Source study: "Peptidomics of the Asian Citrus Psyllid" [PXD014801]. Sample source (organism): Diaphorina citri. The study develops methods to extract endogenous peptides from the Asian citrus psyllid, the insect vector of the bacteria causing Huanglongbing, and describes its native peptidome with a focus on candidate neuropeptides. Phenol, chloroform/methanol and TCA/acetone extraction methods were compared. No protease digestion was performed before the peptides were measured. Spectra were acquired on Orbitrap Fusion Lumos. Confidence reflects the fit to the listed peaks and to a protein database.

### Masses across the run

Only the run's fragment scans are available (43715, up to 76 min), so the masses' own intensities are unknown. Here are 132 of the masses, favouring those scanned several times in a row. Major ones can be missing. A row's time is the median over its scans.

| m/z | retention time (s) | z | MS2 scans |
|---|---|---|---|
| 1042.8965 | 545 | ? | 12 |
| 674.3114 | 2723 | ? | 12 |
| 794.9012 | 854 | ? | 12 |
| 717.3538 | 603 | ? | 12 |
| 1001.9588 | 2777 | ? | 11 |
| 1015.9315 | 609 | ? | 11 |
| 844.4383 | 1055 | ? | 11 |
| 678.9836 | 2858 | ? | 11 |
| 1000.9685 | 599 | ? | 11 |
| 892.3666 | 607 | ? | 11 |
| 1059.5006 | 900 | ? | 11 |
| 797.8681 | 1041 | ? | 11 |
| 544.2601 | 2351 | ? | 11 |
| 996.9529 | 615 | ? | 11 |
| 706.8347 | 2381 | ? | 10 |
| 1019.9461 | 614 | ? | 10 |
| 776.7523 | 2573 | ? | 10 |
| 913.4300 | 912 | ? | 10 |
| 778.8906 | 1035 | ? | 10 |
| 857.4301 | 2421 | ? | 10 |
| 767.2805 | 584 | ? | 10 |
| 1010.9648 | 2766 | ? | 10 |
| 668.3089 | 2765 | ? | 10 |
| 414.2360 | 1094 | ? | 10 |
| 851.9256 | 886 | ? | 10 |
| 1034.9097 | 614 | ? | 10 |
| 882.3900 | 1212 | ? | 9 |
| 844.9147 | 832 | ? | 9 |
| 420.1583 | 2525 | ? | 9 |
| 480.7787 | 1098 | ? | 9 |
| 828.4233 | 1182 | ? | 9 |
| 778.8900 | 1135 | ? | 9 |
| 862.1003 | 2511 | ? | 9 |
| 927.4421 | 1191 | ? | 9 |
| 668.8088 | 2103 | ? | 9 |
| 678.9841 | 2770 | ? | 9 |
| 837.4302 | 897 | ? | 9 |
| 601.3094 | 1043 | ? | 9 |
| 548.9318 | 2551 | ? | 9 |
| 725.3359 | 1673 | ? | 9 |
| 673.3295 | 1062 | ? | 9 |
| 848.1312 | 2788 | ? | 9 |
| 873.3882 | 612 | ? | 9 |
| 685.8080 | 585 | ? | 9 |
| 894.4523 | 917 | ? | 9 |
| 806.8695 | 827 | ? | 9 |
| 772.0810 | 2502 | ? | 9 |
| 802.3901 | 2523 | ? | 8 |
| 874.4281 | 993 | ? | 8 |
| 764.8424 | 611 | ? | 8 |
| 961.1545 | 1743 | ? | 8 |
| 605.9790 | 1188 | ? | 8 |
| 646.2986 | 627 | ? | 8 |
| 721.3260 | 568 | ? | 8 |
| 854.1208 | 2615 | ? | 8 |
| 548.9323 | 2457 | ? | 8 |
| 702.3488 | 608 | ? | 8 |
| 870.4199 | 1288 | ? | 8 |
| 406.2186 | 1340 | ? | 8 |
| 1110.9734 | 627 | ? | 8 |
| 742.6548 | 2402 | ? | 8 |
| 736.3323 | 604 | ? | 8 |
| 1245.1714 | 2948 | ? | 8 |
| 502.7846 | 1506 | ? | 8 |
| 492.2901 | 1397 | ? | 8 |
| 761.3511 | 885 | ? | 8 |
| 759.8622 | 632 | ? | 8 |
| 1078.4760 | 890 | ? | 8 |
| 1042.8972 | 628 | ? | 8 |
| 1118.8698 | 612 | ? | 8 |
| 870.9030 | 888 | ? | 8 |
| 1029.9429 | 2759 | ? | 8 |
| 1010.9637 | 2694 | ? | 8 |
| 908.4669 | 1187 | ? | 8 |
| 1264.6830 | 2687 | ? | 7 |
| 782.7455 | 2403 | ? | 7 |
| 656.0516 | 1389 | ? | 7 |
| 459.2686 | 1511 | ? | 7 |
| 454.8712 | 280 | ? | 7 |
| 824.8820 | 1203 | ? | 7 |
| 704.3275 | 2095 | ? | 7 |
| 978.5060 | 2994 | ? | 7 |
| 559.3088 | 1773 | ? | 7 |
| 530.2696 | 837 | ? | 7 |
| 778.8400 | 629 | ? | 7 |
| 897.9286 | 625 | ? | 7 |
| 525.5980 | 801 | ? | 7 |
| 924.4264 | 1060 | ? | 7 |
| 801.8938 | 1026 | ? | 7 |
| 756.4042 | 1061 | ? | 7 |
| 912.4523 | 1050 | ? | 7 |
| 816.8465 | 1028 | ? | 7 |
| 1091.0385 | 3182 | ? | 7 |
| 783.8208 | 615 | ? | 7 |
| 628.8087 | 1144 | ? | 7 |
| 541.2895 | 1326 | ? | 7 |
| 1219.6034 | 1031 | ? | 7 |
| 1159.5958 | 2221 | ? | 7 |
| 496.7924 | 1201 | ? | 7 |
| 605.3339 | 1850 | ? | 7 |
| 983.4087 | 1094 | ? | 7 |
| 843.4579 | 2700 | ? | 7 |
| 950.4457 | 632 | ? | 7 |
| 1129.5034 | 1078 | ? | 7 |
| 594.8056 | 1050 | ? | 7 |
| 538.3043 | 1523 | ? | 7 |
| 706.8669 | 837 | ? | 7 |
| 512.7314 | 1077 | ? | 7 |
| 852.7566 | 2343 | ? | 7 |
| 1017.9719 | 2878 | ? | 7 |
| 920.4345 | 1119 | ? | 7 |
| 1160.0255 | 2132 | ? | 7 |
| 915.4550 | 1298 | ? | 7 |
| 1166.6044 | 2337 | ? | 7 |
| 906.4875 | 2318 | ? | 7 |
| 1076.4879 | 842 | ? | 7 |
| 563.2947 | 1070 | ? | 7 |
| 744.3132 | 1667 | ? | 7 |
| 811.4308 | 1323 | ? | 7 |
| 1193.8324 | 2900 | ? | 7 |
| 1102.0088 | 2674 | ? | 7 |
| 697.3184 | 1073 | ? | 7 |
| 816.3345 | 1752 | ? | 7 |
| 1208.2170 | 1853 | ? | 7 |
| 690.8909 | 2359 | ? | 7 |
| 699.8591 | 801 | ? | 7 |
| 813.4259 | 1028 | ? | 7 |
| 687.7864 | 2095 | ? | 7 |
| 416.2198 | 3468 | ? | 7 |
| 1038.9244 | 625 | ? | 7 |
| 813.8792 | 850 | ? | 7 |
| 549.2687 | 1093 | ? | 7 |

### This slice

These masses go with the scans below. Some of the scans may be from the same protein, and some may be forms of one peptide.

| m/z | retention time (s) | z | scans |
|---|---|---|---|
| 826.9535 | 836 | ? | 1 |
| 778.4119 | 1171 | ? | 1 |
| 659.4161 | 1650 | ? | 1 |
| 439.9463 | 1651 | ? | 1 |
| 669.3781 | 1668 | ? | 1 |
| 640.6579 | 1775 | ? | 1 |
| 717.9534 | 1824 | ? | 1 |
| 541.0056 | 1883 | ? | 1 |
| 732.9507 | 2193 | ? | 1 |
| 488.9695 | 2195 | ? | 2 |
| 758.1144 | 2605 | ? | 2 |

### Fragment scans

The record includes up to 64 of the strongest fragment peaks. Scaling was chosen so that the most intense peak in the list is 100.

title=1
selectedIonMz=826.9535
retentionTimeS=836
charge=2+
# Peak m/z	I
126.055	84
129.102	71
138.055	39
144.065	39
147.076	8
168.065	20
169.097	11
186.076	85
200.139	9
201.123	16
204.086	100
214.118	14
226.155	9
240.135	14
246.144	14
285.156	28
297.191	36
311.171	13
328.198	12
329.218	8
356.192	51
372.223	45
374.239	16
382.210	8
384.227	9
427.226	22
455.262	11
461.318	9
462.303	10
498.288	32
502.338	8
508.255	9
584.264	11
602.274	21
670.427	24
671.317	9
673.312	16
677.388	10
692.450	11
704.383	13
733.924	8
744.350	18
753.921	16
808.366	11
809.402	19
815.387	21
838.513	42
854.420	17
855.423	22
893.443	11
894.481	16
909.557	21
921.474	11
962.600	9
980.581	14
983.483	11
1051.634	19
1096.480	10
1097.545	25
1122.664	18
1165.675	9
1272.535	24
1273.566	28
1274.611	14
Best hit: ADSEKAAAAPAPAKKVQ (prob. 0.99)
Source protein: Histone H1-II-like (LOC103513761, A0A1S3D8U5)
Fragment assignments: 147.076: y1; 246.144: y2; 374.239: y3; 502.338: y4; 670.427: y6; 838.513: y8; 909.557: y9; 980.581: y10; 1051.634: y11; 1122.664: y12; 733.924: y15^2; 602.274: b6; 673.312: b7; 744.350: b8; 815.387: b9; 983.483: b11; 704.383: b15^2; 753.921: b16^2; 584.264: b6-H2O; 214.118: internal AAA; 240.135: internal AAP; 285.156: internal AAAA; 297.191: internal PAK; 311.171: internal AAAP

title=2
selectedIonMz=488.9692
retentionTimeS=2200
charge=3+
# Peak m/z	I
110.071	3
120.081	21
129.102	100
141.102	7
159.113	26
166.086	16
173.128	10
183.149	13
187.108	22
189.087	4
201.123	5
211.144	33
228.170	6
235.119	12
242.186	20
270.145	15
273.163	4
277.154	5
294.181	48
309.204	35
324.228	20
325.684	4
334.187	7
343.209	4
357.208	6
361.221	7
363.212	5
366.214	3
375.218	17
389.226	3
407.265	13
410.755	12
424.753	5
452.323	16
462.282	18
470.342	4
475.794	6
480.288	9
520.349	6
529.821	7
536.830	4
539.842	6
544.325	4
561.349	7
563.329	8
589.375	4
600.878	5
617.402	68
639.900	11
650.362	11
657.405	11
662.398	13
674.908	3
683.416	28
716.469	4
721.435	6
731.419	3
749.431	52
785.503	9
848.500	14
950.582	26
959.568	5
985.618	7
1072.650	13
Best hit: VSTVKPHVPLIKF (prob. 0.99)
Source protein: Uncharacterized protein LOC113468189 (LOC113468189, A0A3Q0IWZ0)
Fragment assignments: 166.086: y1; 294.181: y2; 407.265: y3; 520.349: y4; 617.402: y5; 309.204: y5^2; 716.469: y6; 950.582: y8; 475.794: y8^2; 539.842: y9^2; 589.375: y10^2; 639.900: y11^2; 683.416: y12^2; 187.108: b2; 749.431: b7; 375.218: b7^2; 848.500: b8; 424.753: b8^2; 529.821: b10^2; 277.154: y2-NH3; 674.908: y12-NH3^2; 270.145: b3-H2O; 731.419: b7-H2O; 366.214: b7-H2O^2; 159.113: a2; 721.435: a7; 173.128: internal TV-CO; 183.149: internal PL-CO; 189.087: internal ST; 201.123: internal TV; 211.144: internal PL; 228.170: internal VK; 235.119: internal PH; 242.186: internal IK; 324.228: internal PLI; 334.187: internal PHV; 363.212: internal KPH; 452.323: internal PLIK; 462.282: internal VKPH; 544.325: internal PHVPL; 657.405: internal PHVPLI; 110.071: immonium H; 120.081: immonium F

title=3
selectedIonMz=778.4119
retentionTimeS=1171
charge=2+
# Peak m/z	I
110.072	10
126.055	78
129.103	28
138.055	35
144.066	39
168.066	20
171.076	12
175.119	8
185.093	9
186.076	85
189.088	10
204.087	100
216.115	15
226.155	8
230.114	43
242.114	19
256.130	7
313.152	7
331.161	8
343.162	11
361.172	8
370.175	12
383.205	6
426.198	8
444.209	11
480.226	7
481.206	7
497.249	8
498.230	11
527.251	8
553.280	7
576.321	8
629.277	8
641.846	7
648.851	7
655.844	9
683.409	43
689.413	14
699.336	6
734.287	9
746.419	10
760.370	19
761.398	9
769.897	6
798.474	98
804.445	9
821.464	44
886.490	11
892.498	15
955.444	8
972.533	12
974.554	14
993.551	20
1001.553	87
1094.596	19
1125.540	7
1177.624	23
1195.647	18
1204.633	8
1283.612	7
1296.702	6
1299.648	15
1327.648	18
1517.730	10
Best hit: STATTTTAPKVNHLN (prob. 0.99)
Source protein: Bromodomain-containing protein 3-like isoform X1 (LOC103505688, A0A1S4E749)
Fragment assignments: 383.205: y3; 497.249: y4; 821.464: y7; 892.498: y8; 993.551: y9; 1094.596: y10; 1195.647: y11; 1296.702: y12; 648.851: y12^2; 189.088: b2; 361.172: b4; 655.844: b13^2; 480.226: y4-NH3; 804.445: y7-NH3; 1177.624: y11-H2O; 171.076: b2-H2O; 242.114: b3-H2O; 343.162: b4-H2O; 444.209: b5-H2O; 769.897: parent-NH3^2; 689.413: internal PKVNHL; 110.072: immonium H

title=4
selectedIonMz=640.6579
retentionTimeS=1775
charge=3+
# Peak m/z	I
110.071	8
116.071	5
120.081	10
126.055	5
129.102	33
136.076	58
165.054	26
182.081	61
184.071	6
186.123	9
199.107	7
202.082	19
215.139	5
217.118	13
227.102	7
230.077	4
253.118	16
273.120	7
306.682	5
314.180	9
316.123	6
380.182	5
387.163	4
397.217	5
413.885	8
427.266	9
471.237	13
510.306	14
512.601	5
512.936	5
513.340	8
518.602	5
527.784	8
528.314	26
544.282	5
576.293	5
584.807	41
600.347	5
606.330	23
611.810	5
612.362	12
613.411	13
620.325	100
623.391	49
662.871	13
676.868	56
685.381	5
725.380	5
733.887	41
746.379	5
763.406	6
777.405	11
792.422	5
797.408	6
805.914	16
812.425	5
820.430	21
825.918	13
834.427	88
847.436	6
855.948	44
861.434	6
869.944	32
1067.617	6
Best hit: RARLDEAEINAINSGGAY (prob. 0.99)
Source protein: Uncharacterized protein LOC113468189 (LOC113468189, A0A3Q0IWZ0)
Fragment assignments: 182.081: y1; 253.118: y2; 612.362: b5; 306.682: b5^2; 527.784: b9^2; 584.807: b10^2; 620.325: b11^2; 676.868: b12^2; 733.887: b13^2; 777.405: b14^2; 805.914: b15^2; 834.427: b16^2; 869.944: b17^2; 576.293: b10-NH3^2; 611.810: b11-NH3^2; 725.380: b13-NH3^2; 797.408: b15-NH3^2; 825.918: b16-NH3^2; 861.434: b17-NH3^2; 184.071: internal NS-H2O; 202.082: internal NS; 273.120: internal SGGA; 316.123: internal NSGG; 136.076: immonium Y

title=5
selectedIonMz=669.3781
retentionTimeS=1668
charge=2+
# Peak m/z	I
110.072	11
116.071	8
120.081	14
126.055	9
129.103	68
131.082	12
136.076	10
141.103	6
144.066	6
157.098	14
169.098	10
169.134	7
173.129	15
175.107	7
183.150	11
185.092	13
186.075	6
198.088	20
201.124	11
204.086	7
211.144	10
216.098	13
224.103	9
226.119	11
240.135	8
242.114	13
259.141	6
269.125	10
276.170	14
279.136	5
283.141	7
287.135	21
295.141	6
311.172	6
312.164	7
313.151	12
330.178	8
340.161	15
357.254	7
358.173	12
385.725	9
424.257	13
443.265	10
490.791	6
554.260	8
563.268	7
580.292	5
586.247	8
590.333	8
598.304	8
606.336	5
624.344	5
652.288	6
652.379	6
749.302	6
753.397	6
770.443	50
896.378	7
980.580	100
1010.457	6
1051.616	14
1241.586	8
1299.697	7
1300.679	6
Best hit: GSAAAPLPQSTPLK (prob. 0.90)
Source protein: Mitochondrial proton/calcium exchanger protein-like (LOC113467153, A0A3Q0IRR9)
Fragment assignments: 357.254: y3; 770.443: y7; 385.725: y7^2; 980.580: y9; 490.791: y9^2; 1051.616: y10; 216.098: b3; 287.135: b4; 358.173: b5; 129.103: y1-H2O; 198.088: b3-H2O; 269.125: b4-H2O; 340.161: b5-H2O; 259.141: a4; 330.178: a5; 240.135: internal AAP; 295.141: internal PQS-H2O; 311.172: internal AAAP; 313.151: internal PQS

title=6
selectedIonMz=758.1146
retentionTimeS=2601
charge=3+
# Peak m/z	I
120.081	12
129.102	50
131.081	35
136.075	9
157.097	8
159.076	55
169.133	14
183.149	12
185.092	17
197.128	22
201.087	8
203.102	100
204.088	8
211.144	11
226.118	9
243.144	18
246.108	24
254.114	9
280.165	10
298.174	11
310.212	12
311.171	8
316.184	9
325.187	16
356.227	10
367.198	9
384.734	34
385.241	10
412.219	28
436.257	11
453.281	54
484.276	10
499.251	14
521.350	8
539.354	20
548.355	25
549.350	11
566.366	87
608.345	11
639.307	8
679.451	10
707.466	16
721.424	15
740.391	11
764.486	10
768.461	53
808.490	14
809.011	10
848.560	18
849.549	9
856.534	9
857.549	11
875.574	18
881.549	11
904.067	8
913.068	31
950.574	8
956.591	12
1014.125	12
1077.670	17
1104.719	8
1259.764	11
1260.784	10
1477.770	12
Best hit: SASPSLNPVIKTPVIPLNKLPS (prob. 0.90)
Source protein: Bromodomain-containing protein 3-like isoform X1 (LOC103505688, A0A1S4E749)
Fragment assignments: 203.102: y2; 316.184: y3; 768.461: y7; 384.734: y7^2; 881.549: y8; 1077.670: y10; 1014.125: y19^2; 159.076: b2; 246.108: b3; 185.092: y2-H2O; 298.174: y3-H2O; 856.534: y16-H2O^2; 913.068: y17-H2O^2; 956.591: y18-H2O^2; 639.307: b7-H2O; 131.081: a2; 310.212: internal PVI; 311.171: internal NPV; 325.187: internal LNP; 356.227: internal LNK; 412.219: internal PSLN; 453.281: internal PLNK; 539.354: internal PVIKT; 566.366: internal PLNKL

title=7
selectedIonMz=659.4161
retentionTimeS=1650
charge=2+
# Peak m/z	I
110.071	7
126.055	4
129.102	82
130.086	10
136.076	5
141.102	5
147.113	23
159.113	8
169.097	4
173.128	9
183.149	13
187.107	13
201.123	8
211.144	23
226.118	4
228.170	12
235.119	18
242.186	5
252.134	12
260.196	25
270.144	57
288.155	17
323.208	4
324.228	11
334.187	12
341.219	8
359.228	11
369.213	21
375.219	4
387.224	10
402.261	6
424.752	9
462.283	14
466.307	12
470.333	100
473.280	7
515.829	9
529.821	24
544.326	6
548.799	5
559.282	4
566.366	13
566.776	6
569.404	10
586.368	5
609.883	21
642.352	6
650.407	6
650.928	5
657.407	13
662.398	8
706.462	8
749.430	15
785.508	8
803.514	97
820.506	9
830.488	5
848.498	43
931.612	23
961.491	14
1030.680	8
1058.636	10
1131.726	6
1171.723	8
Against scan 2, this peptide measures about 147.07 Da lighter. The peaks in common include scan 2's b2, b7, b7^2, b8, b8^2 and b10^2. Shifted by that mass: that scan's y2 to 147.113 (y1 here), y3 to 260.196 (y2 here), y5 to 470.333 (y4 here), y6 to 569.404 (y5 here), y8 to 803.514 (y7 here).
Best hit: VSTVKPHVPLIK (prob. 0.99)
Source protein: Uncharacterized protein LOC113468189 (LOC113468189, A0A3Q0IWZ0)
Fragment assignments: 147.113: y1; 260.196: y2; 470.333: y4; 569.404: y5; 706.462: y6; 803.514: y7; 402.261: y7^2; 931.612: y8; 466.307: y8^2; 1030.680: y9; 1131.726: y10; 566.366: y10^2; 609.883: y11^2; 187.107: b2; 288.155: b3; 387.224: b4; 749.430: b7; 375.219: b7^2; 848.498: b8; 424.752: b8^2; 473.280: b9^2; 1058.636: b10; 529.821: b10^2; 1171.723: b11; 586.368: b11^2; 129.102: y1-H2O; 130.086: y1-NH3; 242.186: y2-H2O; 169.097: b2-H2O; 270.144: b3-H2O; 369.213: b4-H2O; 830.488: b8-H2O; 159.113: a2; 359.228: a4; 820.506: a8; 650.407: parent-H2O^2; 173.128: internal TV-CO; 183.149: internal PL-CO; 201.123: internal TV; 211.144: internal PL; 228.170: internal VK; 235.119: internal PH; 324.228: internal PLI; 334.187: internal PHV; 462.283: internal VKPH; 544.326: internal PHVPL; 657.407: internal PHVPLI; 110.071: immonium H

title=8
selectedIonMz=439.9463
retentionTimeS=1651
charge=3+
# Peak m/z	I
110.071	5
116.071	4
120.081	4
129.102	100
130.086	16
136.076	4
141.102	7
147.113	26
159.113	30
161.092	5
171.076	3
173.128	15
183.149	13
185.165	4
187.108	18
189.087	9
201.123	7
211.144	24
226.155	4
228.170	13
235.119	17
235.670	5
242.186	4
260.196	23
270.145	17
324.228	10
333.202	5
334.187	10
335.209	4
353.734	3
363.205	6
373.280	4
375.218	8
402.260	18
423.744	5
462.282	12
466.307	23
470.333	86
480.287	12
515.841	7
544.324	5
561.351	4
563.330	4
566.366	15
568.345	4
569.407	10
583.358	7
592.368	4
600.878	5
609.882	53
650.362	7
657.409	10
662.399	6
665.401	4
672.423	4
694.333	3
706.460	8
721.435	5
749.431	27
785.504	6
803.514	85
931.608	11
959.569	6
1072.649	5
The same neutral mass as scan 7, at another charge and at about the same time. The peaks in common include that scan's y5, y6, y7, y7^2, y8, y8^2, y10^2 and y11^2.
Best hit: VSTVKPHVPLIK (prob. 0.99)
Source protein: Uncharacterized protein LOC113468189 (LOC113468189, A0A3Q0IWZ0)
Fragment assignments: 147.113: y1; 260.196: y2; 373.280: y3; 470.333: y4; 235.670: y4^2; 569.407: y5; 706.460: y6; 353.734: y6^2; 803.514: y7; 402.260: y7^2; 931.608: y8; 466.307: y8^2; 515.841: y9^2; 566.366: y10^2; 609.882: y11^2; 187.108: b2; 749.431: b7; 375.218: b7^2; 129.102: y1-H2O; 130.086: y1-NH3; 242.186: y2-H2O; 600.878: y11-H2O^2; 270.145: b3-H2O; 159.113: a2; 721.435: a7; 161.092: internal ST-CO; 171.076: internal ST-H2O; 173.128: internal TV-CO; 183.149: internal PL-CO; 189.087: internal ST; 201.123: internal TV; 211.144: internal PL; 226.155: internal KP; 228.170: internal VK; 235.119: internal PH; 324.228: internal PLI; 334.187: internal PHV; 462.282: internal VKPH; 544.324: internal PHVPL; 657.409: internal PHVPLI; 110.071: immonium H

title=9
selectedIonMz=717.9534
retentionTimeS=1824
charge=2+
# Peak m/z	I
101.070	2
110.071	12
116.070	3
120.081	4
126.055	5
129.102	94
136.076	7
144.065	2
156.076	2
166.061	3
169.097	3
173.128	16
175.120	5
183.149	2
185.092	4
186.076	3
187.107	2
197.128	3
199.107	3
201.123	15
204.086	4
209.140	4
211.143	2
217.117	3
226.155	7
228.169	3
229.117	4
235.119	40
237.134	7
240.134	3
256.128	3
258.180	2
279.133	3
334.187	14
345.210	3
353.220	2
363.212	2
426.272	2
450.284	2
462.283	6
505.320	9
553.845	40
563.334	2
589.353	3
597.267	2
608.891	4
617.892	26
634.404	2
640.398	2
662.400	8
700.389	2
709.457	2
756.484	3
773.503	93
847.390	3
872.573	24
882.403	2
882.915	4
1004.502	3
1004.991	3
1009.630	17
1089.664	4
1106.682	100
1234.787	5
Best hit: TVKPHVPLIKFR (prob. 0.99)
Source protein: Uncharacterized protein LOC113468189 (LOC113468189, A0A3Q0IWZ0)
Fragment assignments: 175.120: y1; 450.284: y3; 773.503: y6; 872.573: y7; 1009.630: y8; 505.320: y8^2; 1106.682: y9; 553.845: y9^2; 1234.787: y10; 617.892: y10^2; 201.123: b2; 426.272: b4; 563.334: b5; 662.400: b6; 756.484: y6-NH3; 1089.664: y9-NH3; 173.128: a2; 634.404: a6; 183.149: internal PL-CO; 197.128: internal VP; 209.140: internal HV-CO; 211.143: internal PL; 226.155: internal KP; 228.169: internal VK; 235.119: internal PH; 237.134: internal HV; 334.187: internal PHV; 363.212: internal KPH; 462.283: internal VKPH; 110.071: immonium H; 120.081: immonium F

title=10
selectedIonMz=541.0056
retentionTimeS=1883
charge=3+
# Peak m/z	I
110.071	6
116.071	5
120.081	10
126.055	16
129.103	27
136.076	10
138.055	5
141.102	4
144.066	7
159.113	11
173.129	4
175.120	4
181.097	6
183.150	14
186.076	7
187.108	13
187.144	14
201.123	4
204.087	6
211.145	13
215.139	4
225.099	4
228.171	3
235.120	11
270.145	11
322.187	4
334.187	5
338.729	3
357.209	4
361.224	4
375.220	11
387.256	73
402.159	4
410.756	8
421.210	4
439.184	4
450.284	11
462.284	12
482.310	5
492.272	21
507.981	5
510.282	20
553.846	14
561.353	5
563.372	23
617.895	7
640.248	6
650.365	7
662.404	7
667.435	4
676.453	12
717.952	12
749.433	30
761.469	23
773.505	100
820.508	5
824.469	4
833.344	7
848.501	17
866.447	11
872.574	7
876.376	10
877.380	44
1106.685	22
Against scan 2, this peptide measures about 156.11 Da heavier. Recurring here: scan 2's b2, b7, b7^2 and b8. Moved by the same mass: that scan's y1 to 322.187 (y2 here), y2 to 450.284 (y3 here), y3 to 563.372 (y4 here), y4 to 676.453 (y5 here), y5 to 773.505 (y6 here).
Best hit: VSTVKPHVPLIKFR (prob. 0.99)
Source protein: Uncharacterized protein LOC113468189 (LOC113468189, A0A3Q0IWZ0)
Fragment assignments: 175.120: y1; 322.187: y2; 450.284: y3; 563.372: y4; 676.453: y5; 338.729: y5^2; 773.505: y6; 387.256: y6^2; 872.574: y7; 1106.685: y9; 553.846: y9^2; 617.895: y10^2; 667.435: y11^2; 717.952: y12^2; 761.469: y13^2; 507.981: y13^3; 187.108: b2; 749.433: b7; 375.220: b7^2; 848.501: b8; 270.145: b3-H2O; 159.113: a2; 820.508: a8; 173.129: internal TV-CO; 183.150: internal PL-CO; 201.123: internal TV; 211.145: internal PL; 228.171: internal VK; 235.120: internal PH; 334.187: internal PHV; 462.284: internal VKPH; 110.071: immonium H; 120.081: immonium F

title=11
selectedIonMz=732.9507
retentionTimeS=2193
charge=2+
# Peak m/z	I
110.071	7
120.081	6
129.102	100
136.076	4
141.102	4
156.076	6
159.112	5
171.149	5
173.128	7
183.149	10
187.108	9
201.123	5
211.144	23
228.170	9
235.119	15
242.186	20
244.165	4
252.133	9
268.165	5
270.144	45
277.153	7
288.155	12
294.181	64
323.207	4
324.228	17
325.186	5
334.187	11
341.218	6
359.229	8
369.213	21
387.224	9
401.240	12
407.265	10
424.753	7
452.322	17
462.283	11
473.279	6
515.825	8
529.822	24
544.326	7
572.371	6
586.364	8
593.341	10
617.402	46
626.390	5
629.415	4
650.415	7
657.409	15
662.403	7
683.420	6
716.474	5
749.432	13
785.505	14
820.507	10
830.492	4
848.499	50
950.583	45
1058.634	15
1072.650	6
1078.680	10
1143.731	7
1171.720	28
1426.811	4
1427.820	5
Same neutral mass as scan 2, at another charge and at about the same time. Shared peaks include scan 2's b8^2, b10^2, y2, y3, y5, y6, y8 and y12^2.
Best hit: VSTVKPHVPLIKF (prob. 0.99)
Source protein: Uncharacterized protein LOC113468189 (LOC113468189, A0A3Q0IWZ0)
Fragment assignments: 294.181: y2; 407.265: y3; 617.402: y5; 716.474: y6; 950.583: y8; 1078.680: y9; 683.420: y12^2; 187.108: b2; 288.155: b3; 387.224: b4; 749.432: b7; 848.499: b8; 424.753: b8^2; 473.279: b9^2; 1058.634: b10; 529.822: b10^2; 1171.720: b11; 586.364: b11^2; 650.415: b12^2; 277.153: y2-NH3; 270.144: b3-H2O; 369.213: b4-H2O; 830.492: b8-H2O; 159.112: a2; 359.229: a4; 820.507: a8; 1143.731: a11; 173.128: internal TV-CO; 183.149: internal PL-CO; 201.123: internal TV; 211.144: internal PL; 228.170: internal VK; 235.119: internal PH; 242.186: internal IK; 324.228: internal PLI; 334.187: internal PHV; 452.322: internal PLIK; 462.283: internal VKPH; 544.326: internal PHVPL; 657.409: internal PHVPLI; 110.071: immonium H; 120.081: immonium F

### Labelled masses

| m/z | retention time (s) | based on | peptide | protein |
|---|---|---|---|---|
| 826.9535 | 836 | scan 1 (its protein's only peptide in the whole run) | ADSEKAAAAPAPAKKVQ | Histone H1-II-like (A0A1S3D8U5) (rests on one peptide) |
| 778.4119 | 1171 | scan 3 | STATTTTAPKVNHLN | Bromodomain-containing protein 3-like isoform X1 (A0A1S4E749) |
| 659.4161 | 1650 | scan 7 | VSTVKPHVPLIK | Uncharacterized protein LOC113468189 (A0A3Q0IWZ0) |
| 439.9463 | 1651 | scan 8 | VSTVKPHVPLIK | Uncharacterized protein LOC113468189 (A0A3Q0IWZ0) |
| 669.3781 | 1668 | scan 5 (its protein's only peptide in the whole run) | GSAAAPLPQSTPLK | Mitochondrial proton/calcium exchanger protein-like (A0A3Q0IRR9) (rests on one peptide) |
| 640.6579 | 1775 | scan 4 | RARLDEAEINAINSGGAY | Uncharacterized protein LOC113468189 (A0A3Q0IWZ0) |
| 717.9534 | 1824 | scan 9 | TVKPHVPLIKFR | Uncharacterized protein LOC113468189 (A0A3Q0IWZ0) |
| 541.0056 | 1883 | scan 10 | VSTVKPHVPLIKFR | Uncharacterized protein LOC113468189 (A0A3Q0IWZ0) |
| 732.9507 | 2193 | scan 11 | VSTVKPHVPLIKF | Uncharacterized protein LOC113468189 (A0A3Q0IWZ0) |
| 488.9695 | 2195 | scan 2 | VSTVKPHVPLIKF | Uncharacterized protein LOC113468189 (A0A3Q0IWZ0) |
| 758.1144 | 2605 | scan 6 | SASPSLNPVIKTPVIPLNKLPS | Bromodomain-containing protein 3-like isoform X1 (A0A1S4E749) |

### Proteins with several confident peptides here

- Scans 2, 4, 7, 8, 9, 10 and 11: 5 peptides of Uncharacterized protein LOC113468189 (LOC113468189, A0A3Q0IWZ0). These scans cover residues 10-23 and 62-79 of its 79 residues.
- Scans 3 and 6: 2 peptides of Bromodomain-containing protein 3-like isoform X1 (LOC103505688, A0A1S4E749). These scans cover residues 320-341 and 357-371 of its 851 residues.